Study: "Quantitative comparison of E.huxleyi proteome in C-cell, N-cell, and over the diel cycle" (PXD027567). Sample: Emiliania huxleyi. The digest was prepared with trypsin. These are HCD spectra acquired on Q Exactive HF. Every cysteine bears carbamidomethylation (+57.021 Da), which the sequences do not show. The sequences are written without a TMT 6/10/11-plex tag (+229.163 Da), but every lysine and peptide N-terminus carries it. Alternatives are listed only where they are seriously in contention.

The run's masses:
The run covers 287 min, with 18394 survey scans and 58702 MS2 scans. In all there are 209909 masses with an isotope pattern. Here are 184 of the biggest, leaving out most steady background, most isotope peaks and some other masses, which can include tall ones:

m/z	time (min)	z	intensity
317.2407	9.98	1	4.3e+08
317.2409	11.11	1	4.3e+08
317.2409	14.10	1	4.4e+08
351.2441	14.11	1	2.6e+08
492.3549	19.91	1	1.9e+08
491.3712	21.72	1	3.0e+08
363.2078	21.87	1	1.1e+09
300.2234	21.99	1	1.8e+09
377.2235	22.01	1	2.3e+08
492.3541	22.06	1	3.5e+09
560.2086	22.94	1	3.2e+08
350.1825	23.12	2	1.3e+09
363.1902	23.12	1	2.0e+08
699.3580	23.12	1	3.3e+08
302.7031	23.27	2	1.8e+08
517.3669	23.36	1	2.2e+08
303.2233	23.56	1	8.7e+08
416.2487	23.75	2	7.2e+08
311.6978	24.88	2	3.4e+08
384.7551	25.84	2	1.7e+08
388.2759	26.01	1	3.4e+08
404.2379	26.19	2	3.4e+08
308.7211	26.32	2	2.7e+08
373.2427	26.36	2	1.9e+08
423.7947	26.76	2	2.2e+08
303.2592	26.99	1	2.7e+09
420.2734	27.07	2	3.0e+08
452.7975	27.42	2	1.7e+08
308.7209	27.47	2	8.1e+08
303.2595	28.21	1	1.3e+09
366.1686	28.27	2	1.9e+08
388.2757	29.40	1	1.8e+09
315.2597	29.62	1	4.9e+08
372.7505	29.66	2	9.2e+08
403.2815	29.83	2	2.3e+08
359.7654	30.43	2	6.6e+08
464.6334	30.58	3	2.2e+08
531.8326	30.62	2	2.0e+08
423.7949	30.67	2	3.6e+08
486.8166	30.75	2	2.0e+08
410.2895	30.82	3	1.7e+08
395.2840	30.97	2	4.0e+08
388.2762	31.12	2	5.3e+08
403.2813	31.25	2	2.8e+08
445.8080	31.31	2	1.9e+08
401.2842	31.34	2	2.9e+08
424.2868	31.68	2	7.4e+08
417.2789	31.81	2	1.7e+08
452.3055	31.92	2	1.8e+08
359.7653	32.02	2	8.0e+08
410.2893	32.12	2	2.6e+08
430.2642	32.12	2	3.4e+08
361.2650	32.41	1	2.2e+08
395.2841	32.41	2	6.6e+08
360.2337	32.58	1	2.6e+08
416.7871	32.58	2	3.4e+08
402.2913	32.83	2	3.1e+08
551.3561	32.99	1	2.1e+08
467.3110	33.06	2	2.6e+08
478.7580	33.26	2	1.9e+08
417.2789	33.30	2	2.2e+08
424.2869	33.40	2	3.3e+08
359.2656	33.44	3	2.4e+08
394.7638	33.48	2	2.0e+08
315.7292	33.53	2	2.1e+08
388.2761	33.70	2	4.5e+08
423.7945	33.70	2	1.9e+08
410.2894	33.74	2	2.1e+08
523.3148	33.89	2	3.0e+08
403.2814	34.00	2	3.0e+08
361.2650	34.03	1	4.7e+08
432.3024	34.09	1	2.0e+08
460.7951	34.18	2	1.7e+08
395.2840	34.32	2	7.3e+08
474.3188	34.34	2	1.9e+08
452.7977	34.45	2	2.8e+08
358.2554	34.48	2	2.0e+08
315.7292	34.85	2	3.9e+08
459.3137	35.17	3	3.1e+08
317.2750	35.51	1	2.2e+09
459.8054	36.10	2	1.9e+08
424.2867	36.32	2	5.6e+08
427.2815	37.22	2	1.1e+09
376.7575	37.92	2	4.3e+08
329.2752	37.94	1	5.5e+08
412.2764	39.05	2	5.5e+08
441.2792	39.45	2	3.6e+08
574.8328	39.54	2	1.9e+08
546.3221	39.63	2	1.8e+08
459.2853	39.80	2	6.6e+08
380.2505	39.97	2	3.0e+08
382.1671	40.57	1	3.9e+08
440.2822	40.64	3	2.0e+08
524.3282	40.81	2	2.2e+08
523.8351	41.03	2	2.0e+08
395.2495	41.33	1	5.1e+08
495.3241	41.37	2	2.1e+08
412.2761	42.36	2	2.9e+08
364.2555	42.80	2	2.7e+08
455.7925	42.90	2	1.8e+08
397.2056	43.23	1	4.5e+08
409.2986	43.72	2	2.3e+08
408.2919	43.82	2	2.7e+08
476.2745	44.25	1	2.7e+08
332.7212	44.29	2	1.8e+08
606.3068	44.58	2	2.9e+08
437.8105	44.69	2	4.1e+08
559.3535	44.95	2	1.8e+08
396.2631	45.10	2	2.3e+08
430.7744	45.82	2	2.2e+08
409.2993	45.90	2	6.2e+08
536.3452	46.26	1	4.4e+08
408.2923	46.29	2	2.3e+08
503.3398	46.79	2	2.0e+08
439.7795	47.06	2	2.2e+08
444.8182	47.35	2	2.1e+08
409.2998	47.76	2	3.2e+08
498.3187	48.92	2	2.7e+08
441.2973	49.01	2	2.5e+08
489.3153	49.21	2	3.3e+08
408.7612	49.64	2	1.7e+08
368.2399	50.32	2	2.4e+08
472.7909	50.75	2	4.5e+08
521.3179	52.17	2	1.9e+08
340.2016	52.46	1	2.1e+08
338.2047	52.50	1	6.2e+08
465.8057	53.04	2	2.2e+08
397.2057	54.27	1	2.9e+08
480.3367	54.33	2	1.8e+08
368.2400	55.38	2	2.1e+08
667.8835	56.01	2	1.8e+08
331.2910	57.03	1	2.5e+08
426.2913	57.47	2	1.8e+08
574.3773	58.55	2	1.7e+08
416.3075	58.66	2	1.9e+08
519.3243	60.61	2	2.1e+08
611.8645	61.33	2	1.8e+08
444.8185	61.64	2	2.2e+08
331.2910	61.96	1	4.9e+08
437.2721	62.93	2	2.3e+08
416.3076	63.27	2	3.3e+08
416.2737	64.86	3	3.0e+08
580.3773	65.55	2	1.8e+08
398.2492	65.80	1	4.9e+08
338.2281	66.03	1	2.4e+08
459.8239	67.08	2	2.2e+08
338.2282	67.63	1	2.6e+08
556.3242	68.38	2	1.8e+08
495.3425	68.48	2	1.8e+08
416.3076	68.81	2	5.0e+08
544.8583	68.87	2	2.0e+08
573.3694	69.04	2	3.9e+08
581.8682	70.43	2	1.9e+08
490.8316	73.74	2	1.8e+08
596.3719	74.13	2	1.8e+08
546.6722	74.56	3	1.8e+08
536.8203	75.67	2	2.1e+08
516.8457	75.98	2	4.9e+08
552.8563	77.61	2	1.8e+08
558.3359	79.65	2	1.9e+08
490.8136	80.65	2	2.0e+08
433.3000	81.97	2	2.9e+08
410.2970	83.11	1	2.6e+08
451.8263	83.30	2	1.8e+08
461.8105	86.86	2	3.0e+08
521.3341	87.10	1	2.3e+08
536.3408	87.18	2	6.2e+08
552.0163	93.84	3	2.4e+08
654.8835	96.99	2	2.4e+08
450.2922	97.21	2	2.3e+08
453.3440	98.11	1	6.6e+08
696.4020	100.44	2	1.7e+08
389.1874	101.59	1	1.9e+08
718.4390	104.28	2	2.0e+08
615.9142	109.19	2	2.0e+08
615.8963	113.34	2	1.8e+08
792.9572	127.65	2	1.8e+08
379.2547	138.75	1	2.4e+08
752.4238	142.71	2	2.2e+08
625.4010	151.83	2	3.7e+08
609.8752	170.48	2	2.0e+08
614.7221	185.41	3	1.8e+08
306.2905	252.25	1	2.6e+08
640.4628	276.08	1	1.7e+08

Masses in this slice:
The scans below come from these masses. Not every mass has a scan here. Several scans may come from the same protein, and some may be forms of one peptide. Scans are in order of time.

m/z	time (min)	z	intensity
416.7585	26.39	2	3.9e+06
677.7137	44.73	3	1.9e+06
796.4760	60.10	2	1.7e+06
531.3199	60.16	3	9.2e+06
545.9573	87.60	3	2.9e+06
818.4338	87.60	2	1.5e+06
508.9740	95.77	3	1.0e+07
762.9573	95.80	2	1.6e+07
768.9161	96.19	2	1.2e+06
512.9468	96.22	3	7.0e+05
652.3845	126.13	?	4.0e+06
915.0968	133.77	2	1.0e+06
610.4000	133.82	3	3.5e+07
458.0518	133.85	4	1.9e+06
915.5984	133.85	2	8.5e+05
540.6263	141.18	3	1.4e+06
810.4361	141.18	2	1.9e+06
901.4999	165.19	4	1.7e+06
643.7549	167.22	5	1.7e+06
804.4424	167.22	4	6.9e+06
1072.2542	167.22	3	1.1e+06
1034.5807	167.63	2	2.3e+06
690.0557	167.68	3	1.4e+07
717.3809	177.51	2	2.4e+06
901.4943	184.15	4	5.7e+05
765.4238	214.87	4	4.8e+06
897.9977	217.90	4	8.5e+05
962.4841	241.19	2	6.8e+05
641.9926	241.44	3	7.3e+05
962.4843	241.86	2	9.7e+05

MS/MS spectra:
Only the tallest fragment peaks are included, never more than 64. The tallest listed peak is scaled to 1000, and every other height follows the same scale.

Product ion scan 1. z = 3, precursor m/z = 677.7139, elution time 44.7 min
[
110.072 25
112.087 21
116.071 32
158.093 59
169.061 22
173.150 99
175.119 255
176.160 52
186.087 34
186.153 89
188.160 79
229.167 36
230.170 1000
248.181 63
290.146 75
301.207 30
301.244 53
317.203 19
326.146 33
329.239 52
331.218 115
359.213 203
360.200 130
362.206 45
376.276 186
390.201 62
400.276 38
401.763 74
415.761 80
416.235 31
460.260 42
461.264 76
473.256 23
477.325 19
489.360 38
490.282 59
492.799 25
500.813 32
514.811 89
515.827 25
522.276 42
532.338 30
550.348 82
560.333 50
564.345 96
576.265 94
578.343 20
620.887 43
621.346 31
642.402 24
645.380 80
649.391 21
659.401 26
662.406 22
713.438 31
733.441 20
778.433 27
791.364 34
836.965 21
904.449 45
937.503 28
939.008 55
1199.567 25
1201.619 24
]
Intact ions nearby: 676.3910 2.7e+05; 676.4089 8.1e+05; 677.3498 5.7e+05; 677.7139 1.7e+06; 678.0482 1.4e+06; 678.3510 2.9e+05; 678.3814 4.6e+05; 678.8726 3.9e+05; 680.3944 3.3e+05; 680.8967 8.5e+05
Annotated peaks:
175.119	y1 +R
360.200	y3 +GQ
791.364	y7
904.449	y8 +I
1201.619	y11 +PTV
836.965	y14^2 +GGK
359.213	b1 +E
416.235	b2 +G
473.256	b3 +G
415.761	b4^2 +K
514.811	b6^2 +PT
564.345	b7^2 +V
620.887	b8^2 +I
158.093	y1-17
662.406	b9-18^2
331.218	a1
112.087	immonium R-17
230.170	whole tag
Candidate sequences:
  EGGKPTVITNSEGQR (confidence 99%)

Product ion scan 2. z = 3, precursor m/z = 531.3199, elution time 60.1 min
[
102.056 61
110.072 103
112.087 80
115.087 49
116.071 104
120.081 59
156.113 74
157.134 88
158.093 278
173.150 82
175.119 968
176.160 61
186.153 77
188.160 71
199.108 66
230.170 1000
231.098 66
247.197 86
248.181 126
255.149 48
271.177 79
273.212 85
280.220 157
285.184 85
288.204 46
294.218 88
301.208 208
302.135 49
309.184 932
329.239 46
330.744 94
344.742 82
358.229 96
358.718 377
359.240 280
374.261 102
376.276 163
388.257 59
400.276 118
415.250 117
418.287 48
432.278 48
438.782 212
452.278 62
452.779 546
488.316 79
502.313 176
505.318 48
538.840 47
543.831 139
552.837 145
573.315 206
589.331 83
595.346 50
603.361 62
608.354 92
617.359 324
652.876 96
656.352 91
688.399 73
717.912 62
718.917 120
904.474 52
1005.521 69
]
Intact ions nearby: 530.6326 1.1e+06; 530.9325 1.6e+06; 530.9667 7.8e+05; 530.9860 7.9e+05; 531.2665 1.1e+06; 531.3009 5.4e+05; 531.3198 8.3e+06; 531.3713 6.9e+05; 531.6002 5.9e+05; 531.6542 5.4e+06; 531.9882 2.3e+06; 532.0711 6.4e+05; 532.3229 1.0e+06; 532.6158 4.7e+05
Annotated peaks:
175.119	y1 +R
288.204	y2 +L
359.240	y3 +A
589.331	y5 +TE
688.399	y6 +V
904.474	y8 +SE
1005.521	y9 +T
294.218	b1^2 +K
344.742	b2^2 +T
388.257	b3^2 +S
452.779	b4^2 +E
502.313	b5^2 +V
552.837	b6^2 +T
617.359	b7^2 +E
652.876	b8^2 +A
158.093	y1-17
271.177	y2-17
543.831	b6-18^2
608.354	b7-18^2
302.135	int. TEA
102.056	immonium E
112.087	immonium R-17
230.170	whole tag
Candidate sequences:
  KTSEVTEALR (confidence 99%)

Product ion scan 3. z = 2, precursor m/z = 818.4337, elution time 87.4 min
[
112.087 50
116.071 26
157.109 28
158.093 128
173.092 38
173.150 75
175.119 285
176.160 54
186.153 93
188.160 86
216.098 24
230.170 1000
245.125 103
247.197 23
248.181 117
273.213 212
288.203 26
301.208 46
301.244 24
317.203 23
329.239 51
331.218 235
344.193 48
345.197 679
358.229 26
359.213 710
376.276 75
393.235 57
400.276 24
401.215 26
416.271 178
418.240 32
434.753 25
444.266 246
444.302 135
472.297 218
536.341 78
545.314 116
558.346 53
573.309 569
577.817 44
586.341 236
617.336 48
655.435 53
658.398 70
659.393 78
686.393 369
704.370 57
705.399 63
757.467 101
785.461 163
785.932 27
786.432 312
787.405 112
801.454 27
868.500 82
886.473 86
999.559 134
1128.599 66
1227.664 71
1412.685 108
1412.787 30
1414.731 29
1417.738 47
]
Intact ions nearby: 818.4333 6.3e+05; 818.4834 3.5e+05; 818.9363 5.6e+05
Annotated peaks:
175.119	y1 +R
418.240	y4 +GVS
617.336	y6 +QA
704.370	y7 +S
345.197	b1 +D
444.266	b2 +V
573.309	b3 +E
686.393	b4 +L
785.461	b5 +V
157.109	y1-18
158.093	y1-17
245.125	y2-17
344.193	y3-17
401.215	y4-17
787.405	y8-64
886.473	y9-64
999.559	y10-64
1128.599	y11-64
1227.664	y12-64
868.500	b6-64
317.203	a1
416.271	a2
545.314	a3
658.398	a4
757.467	a5
786.432	precursor-64^2
112.087	immonium R-17
230.170	whole tag
Candidate sequences:
  DVELVM[+15.9949]SQAGVSR (confidence 99%)

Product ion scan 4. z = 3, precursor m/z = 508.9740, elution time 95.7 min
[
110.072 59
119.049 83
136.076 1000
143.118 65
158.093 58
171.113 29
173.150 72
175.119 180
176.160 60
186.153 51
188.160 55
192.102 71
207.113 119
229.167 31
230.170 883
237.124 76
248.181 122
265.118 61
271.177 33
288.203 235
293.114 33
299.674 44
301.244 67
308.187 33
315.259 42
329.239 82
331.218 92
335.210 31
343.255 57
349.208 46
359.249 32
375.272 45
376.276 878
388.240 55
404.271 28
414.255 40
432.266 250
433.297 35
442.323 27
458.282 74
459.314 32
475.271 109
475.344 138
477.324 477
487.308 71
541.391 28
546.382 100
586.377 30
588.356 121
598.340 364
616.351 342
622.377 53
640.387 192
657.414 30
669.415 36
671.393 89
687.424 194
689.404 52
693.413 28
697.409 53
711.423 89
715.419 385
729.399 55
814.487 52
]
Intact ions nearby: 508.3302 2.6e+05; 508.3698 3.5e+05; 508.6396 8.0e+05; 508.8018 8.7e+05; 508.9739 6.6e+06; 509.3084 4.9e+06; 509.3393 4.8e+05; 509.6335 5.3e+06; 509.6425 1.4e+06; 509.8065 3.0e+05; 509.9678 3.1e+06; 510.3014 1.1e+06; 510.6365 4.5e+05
Annotated peaks:
376.276	y1 +K
477.324	y2 +T
640.387	y3 +Y
711.423	y4 +A
331.218	b1 +T
432.266	b2 +T
616.351	b4 +PS
715.419	b5 +V
814.487	b6 +V
359.249	y1-17
459.314	y2-18
622.377	y3-18
693.413	y4-18
414.255	b2-18
598.340	b4-18
697.409	b5-18
404.271	a2
687.424	a5
143.118	int. VA-28
171.113	int. VA
237.124	int. YT-28
265.118	int. YT
136.076	immonium Y
230.170	whole tag
Candidate sequences:
  TTPSVVAYTK (confidence 99%)
Apparently also in the isolation window: SGTLTYEAVK (3+), giving b3 475.271, y2 475.344, y3 546.382, b4 588.356, b5 689.404

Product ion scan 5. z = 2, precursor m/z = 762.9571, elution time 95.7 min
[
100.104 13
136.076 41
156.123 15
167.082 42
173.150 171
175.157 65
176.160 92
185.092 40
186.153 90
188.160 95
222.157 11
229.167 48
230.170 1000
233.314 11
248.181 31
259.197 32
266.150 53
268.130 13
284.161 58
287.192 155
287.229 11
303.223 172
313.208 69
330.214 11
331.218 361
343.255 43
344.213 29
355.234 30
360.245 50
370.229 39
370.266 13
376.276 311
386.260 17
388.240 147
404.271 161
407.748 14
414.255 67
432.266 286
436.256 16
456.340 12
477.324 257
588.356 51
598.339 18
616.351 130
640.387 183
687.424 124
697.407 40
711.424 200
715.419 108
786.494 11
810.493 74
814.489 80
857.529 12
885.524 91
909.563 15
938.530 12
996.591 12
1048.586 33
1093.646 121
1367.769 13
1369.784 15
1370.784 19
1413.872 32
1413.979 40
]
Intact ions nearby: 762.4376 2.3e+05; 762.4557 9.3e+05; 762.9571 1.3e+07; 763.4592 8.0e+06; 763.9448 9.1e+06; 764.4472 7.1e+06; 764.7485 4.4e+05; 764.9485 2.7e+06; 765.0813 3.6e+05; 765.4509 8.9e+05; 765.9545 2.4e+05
Same neutral mass as scan 4, in a different charge state and at about the same time. The peaks in common include that scan's b2, b4, b5, b6, y1, y2, y3 and y4.
Annotated peaks:
376.276	y1 +K
477.324	y2 +T
640.387	y3 +Y
711.424	y4 +A
810.493	y5 +V
909.563	y6 +V
996.591	y7 +S
1093.646	y8 +P
331.218	b1 +T
432.266	b2 +T
616.351	b4 +PS
715.419	b5 +V
814.489	b6 +V
885.524	b7 +A
1048.586	b8 +Y
414.255	b2-18
598.339	b4-18
697.407	b5-18
303.223	a1
404.271	a2
588.356	a4
687.424	a5
786.494	a6
857.529	a7
167.082	int. PS-18
185.092	int. PS
266.150	int. PSV-18
284.161	int. PSV
136.076	immonium Y
230.170	whole tag
Candidate sequences:
  TTPSVVAYTK (confidence 99%)

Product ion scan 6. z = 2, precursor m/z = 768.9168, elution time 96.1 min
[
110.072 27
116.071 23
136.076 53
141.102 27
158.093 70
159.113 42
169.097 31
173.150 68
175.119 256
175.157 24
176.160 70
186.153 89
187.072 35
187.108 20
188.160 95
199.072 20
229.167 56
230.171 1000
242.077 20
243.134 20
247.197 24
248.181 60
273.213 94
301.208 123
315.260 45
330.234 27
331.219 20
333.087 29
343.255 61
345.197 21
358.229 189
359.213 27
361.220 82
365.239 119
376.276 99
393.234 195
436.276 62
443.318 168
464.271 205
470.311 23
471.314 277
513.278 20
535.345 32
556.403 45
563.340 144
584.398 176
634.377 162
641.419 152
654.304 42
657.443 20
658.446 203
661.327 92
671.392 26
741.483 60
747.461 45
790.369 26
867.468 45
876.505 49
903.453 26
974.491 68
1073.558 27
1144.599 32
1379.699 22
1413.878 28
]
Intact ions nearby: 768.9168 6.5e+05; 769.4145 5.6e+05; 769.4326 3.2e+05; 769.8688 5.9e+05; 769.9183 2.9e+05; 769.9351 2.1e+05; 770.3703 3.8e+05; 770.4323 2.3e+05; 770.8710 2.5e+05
Annotated peaks:
175.119	y1 +R
361.220	y3 +SV
661.327	y7
790.369	y8 +E
903.453	y9 +L
974.491	y10 +A
1073.558	y11 +V
1144.599	y12 +A
393.234	b1 +Y
464.271	b2 +A
563.340	b3 +V
634.377	b4 +A
747.461	b5 +L
876.505	b6 +E
158.093	y1-17
365.239	a1
436.276	a2
535.345	a3
136.076	immonium Y
230.171	whole tag
Candidate sequences:
  YAVALEGGGESVR (confidence 99%)

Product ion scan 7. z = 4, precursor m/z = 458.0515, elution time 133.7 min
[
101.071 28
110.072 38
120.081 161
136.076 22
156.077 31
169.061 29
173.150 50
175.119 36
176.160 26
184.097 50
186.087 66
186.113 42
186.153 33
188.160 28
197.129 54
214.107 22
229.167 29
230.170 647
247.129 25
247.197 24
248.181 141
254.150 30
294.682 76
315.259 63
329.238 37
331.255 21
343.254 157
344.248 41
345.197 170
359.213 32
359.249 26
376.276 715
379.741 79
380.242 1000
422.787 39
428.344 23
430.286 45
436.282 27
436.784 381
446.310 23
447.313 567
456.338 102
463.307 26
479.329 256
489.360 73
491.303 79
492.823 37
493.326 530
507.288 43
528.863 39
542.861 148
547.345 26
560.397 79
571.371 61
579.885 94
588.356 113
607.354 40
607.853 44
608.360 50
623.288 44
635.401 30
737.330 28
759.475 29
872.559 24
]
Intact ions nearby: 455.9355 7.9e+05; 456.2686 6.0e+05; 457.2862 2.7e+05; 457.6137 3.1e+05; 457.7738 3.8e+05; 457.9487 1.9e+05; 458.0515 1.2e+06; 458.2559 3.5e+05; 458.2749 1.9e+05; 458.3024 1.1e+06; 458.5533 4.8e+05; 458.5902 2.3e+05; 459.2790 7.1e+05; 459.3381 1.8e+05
Annotated peaks:
376.276	y1 +K
447.313	y2 +A
560.397	y3 +I
759.475	b3 +KGD
380.242	b3^2
872.559	b4 +L
436.784	b4^2
493.326	b5^2 +L
542.861	b6^2 +V
571.371	b7^2 +G
635.401	b8^2 +Q
359.249	y1-17
430.286	y2-17
186.087	int. GQ
101.071	immonium Q
230.170	whole tag
Candidate sequences:
  KGDLLVGQIAK (confidence 99%)

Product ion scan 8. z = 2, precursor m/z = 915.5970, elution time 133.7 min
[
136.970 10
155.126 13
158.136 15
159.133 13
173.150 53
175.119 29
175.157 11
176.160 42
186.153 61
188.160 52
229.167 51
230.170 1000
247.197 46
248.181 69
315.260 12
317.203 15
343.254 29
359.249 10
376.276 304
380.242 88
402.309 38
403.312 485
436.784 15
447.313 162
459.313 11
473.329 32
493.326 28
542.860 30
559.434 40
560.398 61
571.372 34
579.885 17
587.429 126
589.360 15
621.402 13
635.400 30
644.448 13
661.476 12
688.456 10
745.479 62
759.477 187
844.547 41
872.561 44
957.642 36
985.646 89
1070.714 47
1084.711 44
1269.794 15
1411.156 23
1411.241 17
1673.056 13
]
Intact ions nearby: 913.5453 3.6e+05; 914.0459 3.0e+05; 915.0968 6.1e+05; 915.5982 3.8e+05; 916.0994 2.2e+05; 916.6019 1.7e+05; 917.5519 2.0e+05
Annotated peaks:
376.276	y1 +K
447.313	y2 +A
560.398	y3 +I
688.456	y4 +Q
745.479	y5 +G
844.547	y6 +V
1070.714	y8 +LL
587.429	b1 +K
644.448	b2 +G
759.477	b3 +D
872.561	b4 +L
985.646	b5 +L
493.326	b5^2
1084.711	b6 +V
542.860	b6^2
571.372	b7^2 +G
1269.794	b8 +Q
635.400	b8^2
359.249	y1-17
559.434	a1
230.170	whole tag
Candidate sequences:
  KGDLLVGQIAK isolated at M+1 (confidence 99%)

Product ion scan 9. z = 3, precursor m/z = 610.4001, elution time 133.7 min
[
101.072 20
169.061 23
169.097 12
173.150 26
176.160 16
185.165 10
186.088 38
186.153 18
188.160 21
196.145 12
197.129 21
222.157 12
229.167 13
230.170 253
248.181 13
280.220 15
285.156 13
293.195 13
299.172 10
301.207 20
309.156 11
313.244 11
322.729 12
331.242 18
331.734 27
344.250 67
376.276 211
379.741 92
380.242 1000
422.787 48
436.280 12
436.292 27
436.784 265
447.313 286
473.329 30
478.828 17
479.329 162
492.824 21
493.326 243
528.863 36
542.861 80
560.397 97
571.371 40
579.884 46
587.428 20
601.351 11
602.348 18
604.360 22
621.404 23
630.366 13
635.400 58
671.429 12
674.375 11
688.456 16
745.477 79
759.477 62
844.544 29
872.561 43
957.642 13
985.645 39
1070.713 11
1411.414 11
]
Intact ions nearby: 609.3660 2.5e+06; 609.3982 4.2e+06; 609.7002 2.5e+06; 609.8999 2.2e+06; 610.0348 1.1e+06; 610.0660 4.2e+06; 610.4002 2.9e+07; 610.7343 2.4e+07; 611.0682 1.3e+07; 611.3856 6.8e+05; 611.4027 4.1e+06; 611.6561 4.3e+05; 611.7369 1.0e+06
Same neutral mass as scan 7, at another charge and at about the same time. The peaks in common include scan 7's b4^2, b5^2, b6^2, b7^2, b8^2, y1, y2 and y3.
Annotated peaks:
376.276	y1 +K
447.313	y2 +A
560.397	y3 +I
688.456	y4 +Q
745.477	y5 +G
844.544	y6 +V
1070.713	y8 +LL
587.428	b1 +K
322.729	b2^2 +G
759.477	b3 +D
380.242	b3^2
872.561	b4 +L
436.784	b4^2
985.645	b5 +L
493.326	b5^2
542.861	b6^2 +V
571.371	b7^2 +G
635.400	b8^2 +Q
671.429	y4-17
186.088	int. GQ
285.156	int. VGQ
299.172	int. GQI
101.072	immonium Q
230.170	whole tag
Candidate sequences:
  KGDLLVGQIAK (confidence 99%)

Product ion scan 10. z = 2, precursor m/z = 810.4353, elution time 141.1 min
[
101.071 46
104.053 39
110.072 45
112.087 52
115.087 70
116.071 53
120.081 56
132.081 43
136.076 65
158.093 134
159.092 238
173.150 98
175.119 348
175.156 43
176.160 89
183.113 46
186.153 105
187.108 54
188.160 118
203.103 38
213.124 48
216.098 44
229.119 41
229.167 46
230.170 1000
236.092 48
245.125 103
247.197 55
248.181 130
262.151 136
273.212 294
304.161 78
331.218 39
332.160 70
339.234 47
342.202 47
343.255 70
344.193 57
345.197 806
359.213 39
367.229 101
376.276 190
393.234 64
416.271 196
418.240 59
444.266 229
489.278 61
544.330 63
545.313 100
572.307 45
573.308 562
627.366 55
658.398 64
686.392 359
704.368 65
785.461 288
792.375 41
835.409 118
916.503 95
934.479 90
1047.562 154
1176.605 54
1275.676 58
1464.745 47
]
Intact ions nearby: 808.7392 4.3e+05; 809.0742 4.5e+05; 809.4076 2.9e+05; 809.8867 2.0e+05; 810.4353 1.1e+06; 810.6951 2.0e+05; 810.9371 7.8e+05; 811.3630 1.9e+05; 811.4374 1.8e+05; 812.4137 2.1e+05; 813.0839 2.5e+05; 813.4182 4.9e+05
Against scan 3, the neutral mass is about 16.00 Da lighter. Recurring here: that scan's b1, b2, b3, b4, b5, y1, y4 and y7.
Annotated peaks:
175.119	y1 +R
262.151	y2 +S
418.240	y4 +GV
489.278	y5 +A
704.368	y7 +SQ
835.409	y8 +M
934.479	y9 +V
1047.562	y10 +L
1176.605	y11 +E
1275.676	y12 +V
345.197	b1 +D
444.266	b2 +V
573.308	b3 +E
686.392	b4 +L
785.461	b5 +V
916.503	b6 +M
158.093	y1-17
245.125	y2-17
344.193	y3-17
416.271	a2
545.313	a3
658.398	a4
187.108	int. VS
216.098	int. SQ
229.119	int. VE
342.202	int. VEL
101.071	immonium Q
104.053	immonium M
112.087	immonium R-17
230.170	whole tag
Candidate sequences:
  DVELVMSQAGVSR (confidence 99%)

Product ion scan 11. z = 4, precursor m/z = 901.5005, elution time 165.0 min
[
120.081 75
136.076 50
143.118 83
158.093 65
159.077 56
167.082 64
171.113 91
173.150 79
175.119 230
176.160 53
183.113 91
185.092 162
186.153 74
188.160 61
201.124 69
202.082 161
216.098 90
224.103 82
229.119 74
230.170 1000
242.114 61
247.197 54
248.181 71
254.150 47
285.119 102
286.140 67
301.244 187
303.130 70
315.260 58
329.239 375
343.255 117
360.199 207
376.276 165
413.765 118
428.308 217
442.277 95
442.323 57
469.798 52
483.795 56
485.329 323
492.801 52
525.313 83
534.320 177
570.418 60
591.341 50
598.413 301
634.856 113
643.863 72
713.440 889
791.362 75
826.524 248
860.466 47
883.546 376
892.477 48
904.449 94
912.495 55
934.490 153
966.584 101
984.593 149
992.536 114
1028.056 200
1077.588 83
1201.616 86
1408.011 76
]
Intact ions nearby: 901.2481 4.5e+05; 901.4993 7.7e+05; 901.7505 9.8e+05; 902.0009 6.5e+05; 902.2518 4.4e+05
Compared with scan 1, the neutral mass is about 1571.85 Da heavier. Recurring here: that scan's y1, y3, y7, y8 and y11.
Annotated peaks:
175.119	y1 +R
360.199	y3 +GQ
791.362	y7
904.449	y8 +I
1201.616	y11 +PTV
329.239	b1 +V
428.308	b2 +V
485.329	b3 +G
598.413	b4 +I
713.440	b5 +D
826.524	b6 +L
883.546	b7 +G
984.593	b8 +T
158.093	y1-17
892.477	y15-18^2
966.584	b8-18
301.244	a1
570.418	a4
143.118	int. GI-28
159.077	int. GT
171.113	int. GI
183.113	int. TV-18
201.124	int. TV
202.082	int. NS
216.098	int. TN
229.119	int. ID
285.119	int. TNS-18
286.140	int. GID
303.130	int. TNS
230.170	whole tag
Candidate sequences:
  VVGIDLGTTNSVVAVM[+15.9949]EGGKPTVITNSEGQR (confidence 90%)

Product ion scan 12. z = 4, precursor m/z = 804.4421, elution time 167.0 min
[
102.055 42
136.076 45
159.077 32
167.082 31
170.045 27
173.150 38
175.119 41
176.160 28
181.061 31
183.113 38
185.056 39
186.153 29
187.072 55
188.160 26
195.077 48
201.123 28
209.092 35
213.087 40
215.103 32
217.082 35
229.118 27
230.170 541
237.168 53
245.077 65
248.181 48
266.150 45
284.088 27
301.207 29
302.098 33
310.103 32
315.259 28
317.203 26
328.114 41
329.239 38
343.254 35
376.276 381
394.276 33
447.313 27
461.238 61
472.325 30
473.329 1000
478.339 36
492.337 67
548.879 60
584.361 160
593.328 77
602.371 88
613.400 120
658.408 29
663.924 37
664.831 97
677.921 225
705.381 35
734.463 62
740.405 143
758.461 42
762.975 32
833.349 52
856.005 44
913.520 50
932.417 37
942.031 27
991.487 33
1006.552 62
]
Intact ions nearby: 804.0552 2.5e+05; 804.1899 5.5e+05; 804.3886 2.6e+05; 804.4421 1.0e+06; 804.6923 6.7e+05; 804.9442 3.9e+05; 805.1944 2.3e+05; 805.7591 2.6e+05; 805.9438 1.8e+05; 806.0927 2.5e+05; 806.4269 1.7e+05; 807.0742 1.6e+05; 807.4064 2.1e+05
Annotated peaks:
376.276	y1 +K
473.329	y2 +P
237.168	y2^2
602.371	y3 +E
758.461	y5 +GV
329.239	b1 +V
394.276	b3^2 +TK
492.337	b5^2 +PV
548.879	b6^2 +I
613.400	b7^2 +E
677.921	b8^2 +E
734.463	b9^2 +I
762.975	b10^2 +G
856.005	b12^2 +GE
913.520	b13^2 +D
942.031	b14^2 +G
1006.552	b15^2 +E
584.361	y3-18
159.077	int. TG
187.072	int. GE
201.123	int. EV-28
215.103	int. VD
217.082	int. ED-28
229.118	int. EV
245.077	int. ED
284.088	int. GED-18
302.098	int. GED
102.055	immonium E
230.170	whole tag
Candidate sequences:
  VTKPVIEEIGGEDGEVDETGVEPK isolated at M+1 (confidence 99%)

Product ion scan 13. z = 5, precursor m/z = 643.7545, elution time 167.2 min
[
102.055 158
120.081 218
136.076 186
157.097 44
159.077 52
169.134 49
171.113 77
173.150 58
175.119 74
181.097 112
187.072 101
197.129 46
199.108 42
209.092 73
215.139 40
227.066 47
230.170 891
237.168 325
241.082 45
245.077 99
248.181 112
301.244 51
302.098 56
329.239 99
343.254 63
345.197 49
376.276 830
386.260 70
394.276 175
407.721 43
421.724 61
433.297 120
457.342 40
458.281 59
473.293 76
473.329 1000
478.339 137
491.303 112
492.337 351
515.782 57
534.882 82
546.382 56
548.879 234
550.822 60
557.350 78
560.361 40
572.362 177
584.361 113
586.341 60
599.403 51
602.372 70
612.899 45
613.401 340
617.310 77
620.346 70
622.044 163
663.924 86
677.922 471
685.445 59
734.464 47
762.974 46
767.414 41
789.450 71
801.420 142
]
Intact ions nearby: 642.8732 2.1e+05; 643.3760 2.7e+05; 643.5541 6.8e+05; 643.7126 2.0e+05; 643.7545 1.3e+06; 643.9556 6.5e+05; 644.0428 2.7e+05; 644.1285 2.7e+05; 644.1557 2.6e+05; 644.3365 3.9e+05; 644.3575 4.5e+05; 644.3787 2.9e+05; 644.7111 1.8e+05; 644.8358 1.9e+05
Annotated peaks:
376.276	y1 +K
473.329	y2 +P
237.168	y2^2
602.372	y3 +E
329.239	b1 +V
394.276	b3^2 +TK
492.337	b5^2 +PV
548.879	b6^2 +I
613.401	b7^2 +E
677.922	b8^2 +E
734.464	b9^2 +I
762.974	b10^2 +G
584.361	y3-18
301.244	a1
157.097	int. GV
159.077	int. TG
169.134	int. PV-28
171.113	int. IG
187.072	int. GE
197.129	int. PV
227.066	int. ED-18
245.077	int. ED
302.098	int. GED
102.055	immonium E
230.170	whole tag
Candidate sequences:
  VTKPVIEEIGGEDGEVDETGVEPK isolated at M+1 (confidence 90%)

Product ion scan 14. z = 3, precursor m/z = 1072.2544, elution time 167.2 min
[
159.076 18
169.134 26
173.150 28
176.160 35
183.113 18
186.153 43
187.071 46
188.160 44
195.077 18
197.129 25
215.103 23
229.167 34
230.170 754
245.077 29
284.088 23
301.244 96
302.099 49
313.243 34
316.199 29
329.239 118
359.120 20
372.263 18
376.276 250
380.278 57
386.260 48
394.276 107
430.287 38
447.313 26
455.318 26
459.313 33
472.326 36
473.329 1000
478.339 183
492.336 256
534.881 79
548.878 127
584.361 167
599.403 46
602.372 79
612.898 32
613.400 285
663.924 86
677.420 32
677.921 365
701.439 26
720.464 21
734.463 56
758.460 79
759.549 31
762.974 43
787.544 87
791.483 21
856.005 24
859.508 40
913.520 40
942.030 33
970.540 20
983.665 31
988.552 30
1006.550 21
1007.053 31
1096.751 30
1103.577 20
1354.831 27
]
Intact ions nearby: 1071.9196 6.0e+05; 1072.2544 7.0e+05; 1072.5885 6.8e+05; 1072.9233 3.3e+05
Annotated peaks:
376.276	y1 +K
473.329	y2 +P
602.372	y3 +E
701.439	y4 +V
758.460	y5 +G
859.508	y6 +T
988.552	y7 +E
1103.577	y8 +D
329.239	b1 +V
430.287	b2 +T
787.544	b3 +K
394.276	b3^2
983.665	b5 +PV
492.336	b5^2
1096.751	b6 +I
548.878	b6^2
613.400	b7^2 +E
1354.831	b8 +E
677.921	b8^2
734.463	b9^2 +I
762.974	b10^2 +G
791.483	b11^2 +G
856.005	b12^2 +E
913.520	b13^2 +D
942.030	b14^2 +G
1006.550	b15^2 +E
455.318	y2-18
584.361	y3-18
970.540	y7-18
301.244	a1
759.549	a3
159.076	int. TG
169.134	int. PV-28
187.071	int. GE
197.129	int. PV
215.103	int. VD
245.077	int. ED
284.088	int. GED-18
302.099	int. GED
359.120	int. GGED
459.313	int. TK
230.170	whole tag
1007.053	b15^2 M+1
Candidate sequences:
  VTKPVIEEIGGEDGEVDETGVEPK isolated at M+1 (confidence 99%)

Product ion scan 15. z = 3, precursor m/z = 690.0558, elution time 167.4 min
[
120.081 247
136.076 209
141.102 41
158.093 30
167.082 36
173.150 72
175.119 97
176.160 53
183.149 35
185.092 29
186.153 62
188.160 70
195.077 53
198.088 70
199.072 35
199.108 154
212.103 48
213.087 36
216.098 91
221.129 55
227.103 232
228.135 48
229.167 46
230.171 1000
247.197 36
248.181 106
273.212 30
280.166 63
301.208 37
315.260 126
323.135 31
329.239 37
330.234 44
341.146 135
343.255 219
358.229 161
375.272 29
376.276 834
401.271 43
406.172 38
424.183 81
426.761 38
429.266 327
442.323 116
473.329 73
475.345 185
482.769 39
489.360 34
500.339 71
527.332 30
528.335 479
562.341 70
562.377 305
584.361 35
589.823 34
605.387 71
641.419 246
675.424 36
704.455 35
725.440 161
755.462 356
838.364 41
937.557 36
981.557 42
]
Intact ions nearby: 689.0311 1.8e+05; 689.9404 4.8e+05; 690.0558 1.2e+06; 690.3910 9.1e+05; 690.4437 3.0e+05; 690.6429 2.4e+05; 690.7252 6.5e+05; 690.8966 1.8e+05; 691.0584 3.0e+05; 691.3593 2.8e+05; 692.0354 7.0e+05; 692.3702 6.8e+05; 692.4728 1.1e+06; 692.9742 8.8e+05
Annotated peaks:
376.276	y1 +K
475.345	y2 +V
562.377	y3 +S
725.440	y4 +Y
358.229	b1 +Q
429.266	b2 +A
528.335	b3 +V
641.419	b4 +I
755.462	b5 +N
981.557	b7 +PE
330.234	a1
401.271	a2
500.339	a3
198.088	int. NT-18
199.108	int. PE-28
212.103	int. NP
216.098	int. NT
227.103	int. PE
228.135	int. IN
323.135	int. NPE-18
341.146	int. NPE
120.081	immonium F
136.076	immonium Y
230.171	whole tag
Candidate sequences:
  QAVINPENTFYSVK (confidence 99%)
Apparently also in the isolation window: IVYVLGEK (2+), giving b2 442.323, y3 562.341, b3 605.387, y4 675.424, b4 704.455, y6 937.557

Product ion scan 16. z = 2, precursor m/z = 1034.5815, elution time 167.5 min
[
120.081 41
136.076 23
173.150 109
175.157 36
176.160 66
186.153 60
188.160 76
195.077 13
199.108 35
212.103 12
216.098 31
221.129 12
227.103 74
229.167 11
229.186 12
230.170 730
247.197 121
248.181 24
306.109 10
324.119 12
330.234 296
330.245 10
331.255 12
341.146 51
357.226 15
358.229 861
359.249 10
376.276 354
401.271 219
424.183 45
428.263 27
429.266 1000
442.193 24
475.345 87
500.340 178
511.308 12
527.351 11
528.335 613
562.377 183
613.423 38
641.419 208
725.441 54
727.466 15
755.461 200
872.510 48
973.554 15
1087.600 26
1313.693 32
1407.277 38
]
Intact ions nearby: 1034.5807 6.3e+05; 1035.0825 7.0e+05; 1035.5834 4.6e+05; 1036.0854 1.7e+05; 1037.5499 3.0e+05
Same neutral mass as scan 15, in a different charge state and at about the same time. The peaks in common include scan 15's b2, b3, b4, b5, y1, y2, y3 and y4.
Annotated peaks:
376.276	y1 +K
475.345	y2 +V
562.377	y3 +S
725.441	y4 +Y
872.510	y5 +F
973.554	y6 +T
1087.600	y7 +N
1313.693	y9 +PE
358.229	b1 +Q
429.266	b2 +A
528.335	b3 +V
641.419	b4 +I
755.461	b5 +N
359.249	y1-17
511.308	b3-17
330.234	a1
401.271	a2
500.340	a3
613.423	a4
727.466	a5
199.108	int. PE-28
212.103	int. NP
216.098	int. NT
227.103	int. PE
341.146	int. NPE
442.193	int. PENT
120.081	immonium F
136.076	immonium Y
230.170	whole tag
Candidate sequences:
  QAVINPENTFYSVK (confidence 99%)

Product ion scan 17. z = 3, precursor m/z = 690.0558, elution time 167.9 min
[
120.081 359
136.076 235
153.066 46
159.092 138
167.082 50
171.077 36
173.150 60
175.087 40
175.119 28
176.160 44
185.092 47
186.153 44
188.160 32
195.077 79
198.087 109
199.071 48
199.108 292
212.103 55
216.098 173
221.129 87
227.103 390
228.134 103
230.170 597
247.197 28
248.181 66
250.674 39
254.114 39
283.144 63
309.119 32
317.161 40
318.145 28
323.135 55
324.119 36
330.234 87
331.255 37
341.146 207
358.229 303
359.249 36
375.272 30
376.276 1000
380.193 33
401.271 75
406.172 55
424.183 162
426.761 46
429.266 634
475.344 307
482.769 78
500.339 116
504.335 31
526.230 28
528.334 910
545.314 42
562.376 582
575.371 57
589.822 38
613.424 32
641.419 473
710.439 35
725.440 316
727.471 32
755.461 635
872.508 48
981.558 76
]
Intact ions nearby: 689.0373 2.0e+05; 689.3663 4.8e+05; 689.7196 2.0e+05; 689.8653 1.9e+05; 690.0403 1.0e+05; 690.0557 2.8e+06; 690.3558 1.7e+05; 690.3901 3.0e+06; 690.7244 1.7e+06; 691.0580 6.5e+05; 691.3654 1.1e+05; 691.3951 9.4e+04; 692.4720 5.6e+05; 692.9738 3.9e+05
Same precursor as scan 15. Shared peaks include that scan's b3, b4, b5, b7, y1, y2, y3 and y4.
Annotated peaks:
376.276	y1 +K
475.344	y2 +V
562.376	y3 +S
725.440	y4 +Y
872.508	y5 +F
358.229	b1 +Q
429.266	b2 +A
528.334	b3 +V
641.419	b4 +I
755.461	b5 +N
981.558	b7 +PE
359.249	y1-17
330.234	a1
401.271	a2
500.339	a3
613.424	a4
727.471	a5
198.087	int. NT-18
199.108	int. PE-28
212.103	int. NP
216.098	int. NT
227.103	int. PE
228.134	int. IN
323.135	int. NPE-18
341.146	int. NPE
526.230	int. NTFY
120.081	immonium F
136.076	immonium Y
230.170	whole tag
Candidate sequences:
  QAVINPENTFYSVK (confidence 99%)

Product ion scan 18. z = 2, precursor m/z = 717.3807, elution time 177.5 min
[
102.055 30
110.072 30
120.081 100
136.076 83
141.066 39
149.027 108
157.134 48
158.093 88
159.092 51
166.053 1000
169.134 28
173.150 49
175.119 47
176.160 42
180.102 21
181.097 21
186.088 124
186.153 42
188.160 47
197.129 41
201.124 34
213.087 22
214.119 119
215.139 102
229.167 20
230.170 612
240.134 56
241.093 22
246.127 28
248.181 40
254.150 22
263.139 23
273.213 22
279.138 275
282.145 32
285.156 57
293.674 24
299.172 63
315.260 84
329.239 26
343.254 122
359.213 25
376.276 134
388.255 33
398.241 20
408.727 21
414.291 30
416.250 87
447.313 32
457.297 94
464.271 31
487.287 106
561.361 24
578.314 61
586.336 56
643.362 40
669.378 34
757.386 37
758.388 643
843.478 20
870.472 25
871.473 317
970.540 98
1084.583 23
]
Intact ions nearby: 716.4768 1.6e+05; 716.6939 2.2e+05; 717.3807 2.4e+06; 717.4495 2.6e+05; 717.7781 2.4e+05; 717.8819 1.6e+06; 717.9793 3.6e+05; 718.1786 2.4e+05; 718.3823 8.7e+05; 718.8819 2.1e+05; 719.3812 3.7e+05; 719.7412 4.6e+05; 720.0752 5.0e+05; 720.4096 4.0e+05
Annotated peaks:
166.053	y1 +M[+15.9949]
279.138	y2 +I
343.254	b1 +I
457.297	b2 +N
586.336	b3 +E
643.362	b4 +G
758.388	b5 +D
871.473	b6 +I
970.540	b7 +V
1084.583	b8 +N
215.139	y2-64
315.260	a1
843.478	a6
158.093	int. NA-28
186.088	int. NA
214.119	int. VN
285.156	int. VNA
299.172	int. NAI
398.241	int. IVNA
102.055	immonium E
230.170	whole tag
Candidate sequences:
  INEGDIVNAIM[+15.9949] (confidence 99%)

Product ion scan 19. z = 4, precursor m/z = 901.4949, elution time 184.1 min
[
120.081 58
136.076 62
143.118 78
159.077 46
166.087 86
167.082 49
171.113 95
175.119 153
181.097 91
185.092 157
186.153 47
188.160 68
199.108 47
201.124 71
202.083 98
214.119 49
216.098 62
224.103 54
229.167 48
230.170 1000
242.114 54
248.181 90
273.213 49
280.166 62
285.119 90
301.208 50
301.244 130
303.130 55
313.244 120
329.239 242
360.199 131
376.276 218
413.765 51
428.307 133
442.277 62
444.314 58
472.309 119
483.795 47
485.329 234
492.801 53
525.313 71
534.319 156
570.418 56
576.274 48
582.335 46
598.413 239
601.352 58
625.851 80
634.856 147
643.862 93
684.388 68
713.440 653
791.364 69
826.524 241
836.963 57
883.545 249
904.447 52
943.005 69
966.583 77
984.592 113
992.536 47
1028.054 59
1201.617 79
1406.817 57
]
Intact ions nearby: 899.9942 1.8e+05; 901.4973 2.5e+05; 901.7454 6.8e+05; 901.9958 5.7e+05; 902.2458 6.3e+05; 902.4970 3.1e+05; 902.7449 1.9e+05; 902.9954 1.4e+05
Same precursor as scan 11, but 19 min later. Shared peaks include that scan's b6, b7, b8, y1, y3, y7, y8 and y11.
Annotated peaks:
175.119	y1 +R
360.199	y3 +GQ
576.274	y5 +SE
791.364	y7 +TN
904.447	y8 +I
1201.617	y11 +PTV
836.963	y14^2 +GGK
329.239	b1 +V
428.307	b2 +V
485.329	b3 +G
598.413	b4 +I
713.440	b5 +D
826.524	b6 +L
883.545	b7 +G
984.592	b8 +T
966.583	b8-18
301.244	a1
570.418	a4
143.118	int. GI-28
159.077	int. GT
171.113	int. GI
181.097	int. PT-18
199.108	int. PT
201.124	int. TV
202.083	int. NS
216.098	int. TN
285.119	int. TNS-18
303.130	int. TNS
472.309	int. GGK
601.352	int. EGGK
230.170	whole tag
Candidate sequences:
  VVGIDLGTTNSVVAVM[+15.9949]EGGKPTVITNSEGQR (confidence 99%)

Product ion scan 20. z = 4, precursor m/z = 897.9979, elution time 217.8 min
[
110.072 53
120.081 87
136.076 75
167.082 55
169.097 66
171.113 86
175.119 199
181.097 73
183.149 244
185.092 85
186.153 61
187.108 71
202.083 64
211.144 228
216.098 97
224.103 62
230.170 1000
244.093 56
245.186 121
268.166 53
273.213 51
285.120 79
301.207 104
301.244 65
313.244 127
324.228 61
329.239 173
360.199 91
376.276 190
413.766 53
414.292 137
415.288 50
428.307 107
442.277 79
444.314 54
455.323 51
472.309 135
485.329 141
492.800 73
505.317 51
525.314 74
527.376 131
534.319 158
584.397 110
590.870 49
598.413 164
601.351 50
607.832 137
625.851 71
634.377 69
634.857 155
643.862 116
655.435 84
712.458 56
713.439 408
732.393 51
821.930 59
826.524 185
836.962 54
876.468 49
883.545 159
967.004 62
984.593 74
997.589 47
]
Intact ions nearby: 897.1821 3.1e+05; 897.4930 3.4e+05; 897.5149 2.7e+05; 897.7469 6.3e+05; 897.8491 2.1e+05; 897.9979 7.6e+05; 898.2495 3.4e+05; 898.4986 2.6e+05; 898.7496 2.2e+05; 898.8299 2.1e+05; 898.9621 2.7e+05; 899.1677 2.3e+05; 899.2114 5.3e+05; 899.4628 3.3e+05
Annotated peaks:
175.119	y1 +R
360.199	y3 +GQ
836.962	y14^2
967.004	y16^2 +ME
329.239	b1 +V
428.307	b2 +V
485.329	b3 +G
598.413	b4 +I
713.439	b5 +D
826.524	b6 +L
883.545	b7 +G
984.593	b8 +T
301.244	a1
244.093	int. EGG
472.309	int. GGK
601.351	int. EGGK
655.435	int. KPTV
230.170	whole tag
Candidate sequences:
  VVGIDLGTTNSVVAVMEGGKPTVITNSEGQR isolated at M+2 (confidence 90%)

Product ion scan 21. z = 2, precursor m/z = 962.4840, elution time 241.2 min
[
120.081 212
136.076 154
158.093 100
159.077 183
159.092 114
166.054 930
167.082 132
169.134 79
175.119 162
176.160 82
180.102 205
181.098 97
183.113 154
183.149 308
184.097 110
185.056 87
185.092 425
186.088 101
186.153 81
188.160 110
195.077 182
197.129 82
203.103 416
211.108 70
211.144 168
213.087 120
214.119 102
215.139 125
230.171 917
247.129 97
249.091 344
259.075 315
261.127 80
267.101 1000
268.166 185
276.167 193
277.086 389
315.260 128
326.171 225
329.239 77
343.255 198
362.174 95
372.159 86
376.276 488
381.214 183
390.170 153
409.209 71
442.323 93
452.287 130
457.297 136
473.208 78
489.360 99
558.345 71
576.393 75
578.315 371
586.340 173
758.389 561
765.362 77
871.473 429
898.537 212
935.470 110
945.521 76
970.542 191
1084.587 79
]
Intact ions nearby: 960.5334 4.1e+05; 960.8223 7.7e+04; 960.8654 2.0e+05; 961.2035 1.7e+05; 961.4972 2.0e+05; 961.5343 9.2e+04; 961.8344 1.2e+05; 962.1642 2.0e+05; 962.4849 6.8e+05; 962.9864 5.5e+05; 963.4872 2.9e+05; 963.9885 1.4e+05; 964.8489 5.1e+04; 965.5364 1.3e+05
Compared with scan 18, this peptide measures about 490.21 Da heavier. Recurring here: scan 18's b1, b2, b3, b5, b6, b7, b8 and y1.
Annotated peaks:
166.054	y1 +M[+15.9949]
267.101	y2 +T
343.255	b1 +I
457.297	b2 +N
586.340	b3 +E
758.389	b5 +GD
871.473	b6 +I
970.542	b7 +V
1084.587	b8 +N
203.103	y2-64
249.091	y2-18
362.174	y3-18
315.260	a1
558.345	a3
372.159	int. IM[+15.9949]E-18
390.170	int. IM[+15.9949]E
230.171	whole tag
Candidate sequences:
  INEGDIVNAIM[+15.9949]ELTM[+15.9949] (confidence 99%)

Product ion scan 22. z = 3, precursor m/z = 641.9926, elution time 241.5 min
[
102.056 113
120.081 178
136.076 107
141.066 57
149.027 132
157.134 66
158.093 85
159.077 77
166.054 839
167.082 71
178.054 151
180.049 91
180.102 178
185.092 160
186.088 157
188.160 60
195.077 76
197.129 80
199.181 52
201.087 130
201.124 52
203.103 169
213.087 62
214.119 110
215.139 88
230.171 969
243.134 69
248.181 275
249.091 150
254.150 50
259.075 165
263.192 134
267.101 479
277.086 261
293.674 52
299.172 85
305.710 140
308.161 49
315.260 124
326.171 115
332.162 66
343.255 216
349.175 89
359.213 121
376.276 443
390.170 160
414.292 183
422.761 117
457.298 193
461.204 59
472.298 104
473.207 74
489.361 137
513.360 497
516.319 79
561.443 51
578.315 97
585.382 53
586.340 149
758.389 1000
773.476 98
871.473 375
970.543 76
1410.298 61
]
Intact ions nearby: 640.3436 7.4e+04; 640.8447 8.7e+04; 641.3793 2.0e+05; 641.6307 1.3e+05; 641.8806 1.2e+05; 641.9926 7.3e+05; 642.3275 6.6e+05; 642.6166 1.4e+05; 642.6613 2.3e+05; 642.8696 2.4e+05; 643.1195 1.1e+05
Same neutral mass as scan 21, in a different charge state and at about the same time. Shared peaks include that scan's b1, b2, b3, b5, b6, b7, y1 and y2.
Annotated peaks:
166.054	y1 +M[+15.9949]
267.101	y2 +T
343.255	b1 +I
457.298	b2 +N
586.340	b3 +E
758.389	b5 +GD
871.473	b6 +I
970.543	b7 +V
203.103	y2-64
249.091	y2-18
315.260	a1
299.172	int. NAI
332.162	int. AIM[+15.9949]
390.170	int. IM[+15.9949]E
461.204	int. AIM[+15.9949]E
102.056	immonium E
230.171	whole tag
Candidate sequences:
  INEGDIVNAIM[+15.9949]ELTM[+15.9949] (confidence 99%)

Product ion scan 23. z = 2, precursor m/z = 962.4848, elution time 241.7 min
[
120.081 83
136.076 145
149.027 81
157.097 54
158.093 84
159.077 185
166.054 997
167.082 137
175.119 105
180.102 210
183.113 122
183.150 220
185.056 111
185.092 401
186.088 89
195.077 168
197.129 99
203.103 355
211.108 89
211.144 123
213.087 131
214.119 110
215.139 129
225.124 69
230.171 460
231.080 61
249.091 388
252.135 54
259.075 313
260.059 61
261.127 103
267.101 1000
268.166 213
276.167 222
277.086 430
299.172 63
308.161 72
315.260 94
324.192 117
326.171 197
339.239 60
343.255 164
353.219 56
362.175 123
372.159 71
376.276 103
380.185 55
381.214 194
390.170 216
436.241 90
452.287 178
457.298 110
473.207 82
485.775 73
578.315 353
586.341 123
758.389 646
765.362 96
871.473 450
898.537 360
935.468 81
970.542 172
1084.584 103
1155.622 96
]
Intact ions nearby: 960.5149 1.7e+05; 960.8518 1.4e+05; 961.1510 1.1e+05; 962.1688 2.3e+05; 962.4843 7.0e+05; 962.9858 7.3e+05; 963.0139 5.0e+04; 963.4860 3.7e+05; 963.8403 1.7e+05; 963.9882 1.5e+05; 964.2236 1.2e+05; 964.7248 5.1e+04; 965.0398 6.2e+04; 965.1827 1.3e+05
The same neutral mass as scan 22, at another charge and at about the same time. Shared peaks include scan 22's b1, b2, b3, b5, b6, b7, y1 and y2.
Annotated peaks:
166.054	y1 +M[+15.9949]
267.101	y2 +T
380.185	y3 +L
343.255	b1 +I
457.298	b2 +N
586.341	b3 +E
758.389	b5 +GD
871.473	b6 +I
970.542	b7 +V
1084.584	b8 +N
1155.622	b9 +A
203.103	y2-64
249.091	y2-18
362.175	y3-18
315.260	a1
299.172	int. NAI
372.159	int. IM[+15.9949]E-18
390.170	int. IM[+15.9949]E
230.171	whole tag
Candidate sequences:
  INEGDIVNAIM[+15.9949]ELTM[+15.9949] (confidence 99%)

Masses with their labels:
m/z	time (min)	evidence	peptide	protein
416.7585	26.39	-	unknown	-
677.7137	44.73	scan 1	EGGKPTVITNSEGQR	dnaK
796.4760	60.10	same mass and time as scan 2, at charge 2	KTSEVTEALR	dnaK
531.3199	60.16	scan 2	KTSEVTEALR	dnaK
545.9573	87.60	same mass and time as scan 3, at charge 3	DVELVM[+15.9949]SQAGVSR	Nascent polypeptide-associated complex subunit alpha-like UBA domain-containing protein (R1DCT2)
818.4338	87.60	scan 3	DVELVM[+15.9949]SQAGVSR	Nascent polypeptide-associated complex subunit alpha-like UBA domain-containing protein (R1DCT2)
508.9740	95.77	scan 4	TTPSVVAYTK	dnaK
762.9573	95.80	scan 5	TTPSVVAYTK	dnaK
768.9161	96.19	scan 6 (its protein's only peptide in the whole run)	YAVALEGGGESVR	Uncharacterized protein (A0A7S3X3P5) (rests on one peptide)
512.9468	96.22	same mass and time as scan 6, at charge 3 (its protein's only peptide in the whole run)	YAVALEGGGESVR	Uncharacterized protein (A0A7S3X3P5) (rests on one peptide)
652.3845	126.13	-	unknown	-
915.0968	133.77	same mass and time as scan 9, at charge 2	KGDLLVGQIAK	dnaK
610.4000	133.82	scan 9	KGDLLVGQIAK	dnaK
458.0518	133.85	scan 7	KGDLLVGQIAK	dnaK
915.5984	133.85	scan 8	KGDLLVGQIAK isolated at M+1	dnaK
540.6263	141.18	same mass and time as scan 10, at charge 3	DVELVMSQAGVSR	Nascent polypeptide-associated complex subunit alpha-like UBA domain-containing protein (R1DCT2)
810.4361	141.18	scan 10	DVELVMSQAGVSR	Nascent polypeptide-associated complex subunit alpha-like UBA domain-containing protein (R1DCT2)
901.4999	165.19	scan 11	VVGIDLGTTNSVVAVM[+15.9949]EGGKPTVITNSEGQR	dnaK
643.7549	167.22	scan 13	VTKPVIEEIGGEDGEVDETGVEPK isolated at M+1	Nascent polypeptide-associated complex subunit alpha-like UBA domain-containing protein (R1DCT2)
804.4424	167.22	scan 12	VTKPVIEEIGGEDGEVDETGVEPK isolated at M+1	Nascent polypeptide-associated complex subunit alpha-like UBA domain-containing protein (R1DCT2)
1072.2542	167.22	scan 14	VTKPVIEEIGGEDGEVDETGVEPK isolated at M+1	Nascent polypeptide-associated complex subunit alpha-like UBA domain-containing protein (R1DCT2)
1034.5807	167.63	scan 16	QAVINPENTFYSVK	dnaK
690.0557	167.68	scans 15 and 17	QAVINPENTFYSVK	dnaK
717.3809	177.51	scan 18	INEGDIVNAIM[+15.9949]	Nascent polypeptide-associated complex subunit alpha-like UBA domain-containing protein (R1DCT2)
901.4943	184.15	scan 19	VVGIDLGTTNSVVAVM[+15.9949]EGGKPTVITNSEGQR	dnaK
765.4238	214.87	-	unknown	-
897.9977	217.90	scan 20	VVGIDLGTTNSVVAVMEGGKPTVITNSEGQR isolated at M+2	dnaK
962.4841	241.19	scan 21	INEGDIVNAIM[+15.9949]ELTM[+15.9949]	Nascent polypeptide-associated complex subunit alpha-like UBA domain-containing protein (R1DCT2)
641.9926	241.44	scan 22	INEGDIVNAIM[+15.9949]ELTM[+15.9949]	Nascent polypeptide-associated complex subunit alpha-like UBA domain-containing protein (R1DCT2)
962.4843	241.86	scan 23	INEGDIVNAIM[+15.9949]ELTM[+15.9949]	Nascent polypeptide-associated complex subunit alpha-like UBA domain-containing protein (R1DCT2)

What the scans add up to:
- Scans 1, 2, 4, 5, 7, 8, 9, 11, 15, 16, 17, 19 and 20: 6 peptides of Chaperone protein dnaK (dnaK, Q4G366). These scans cover residues 4-55, 57-70 and 76-85 of its 623 residues.
- Scans 3, 10, 12, 13, 14, 18, 21, 22 and 23: 4 peptides of Nascent polypeptide-associated complex subunit alpha-like UBA domain-containing protein (EMIHUDRAFT_421007, R1DCT2). These scans cover residues 94-130 and 139-153 of its 153 residues.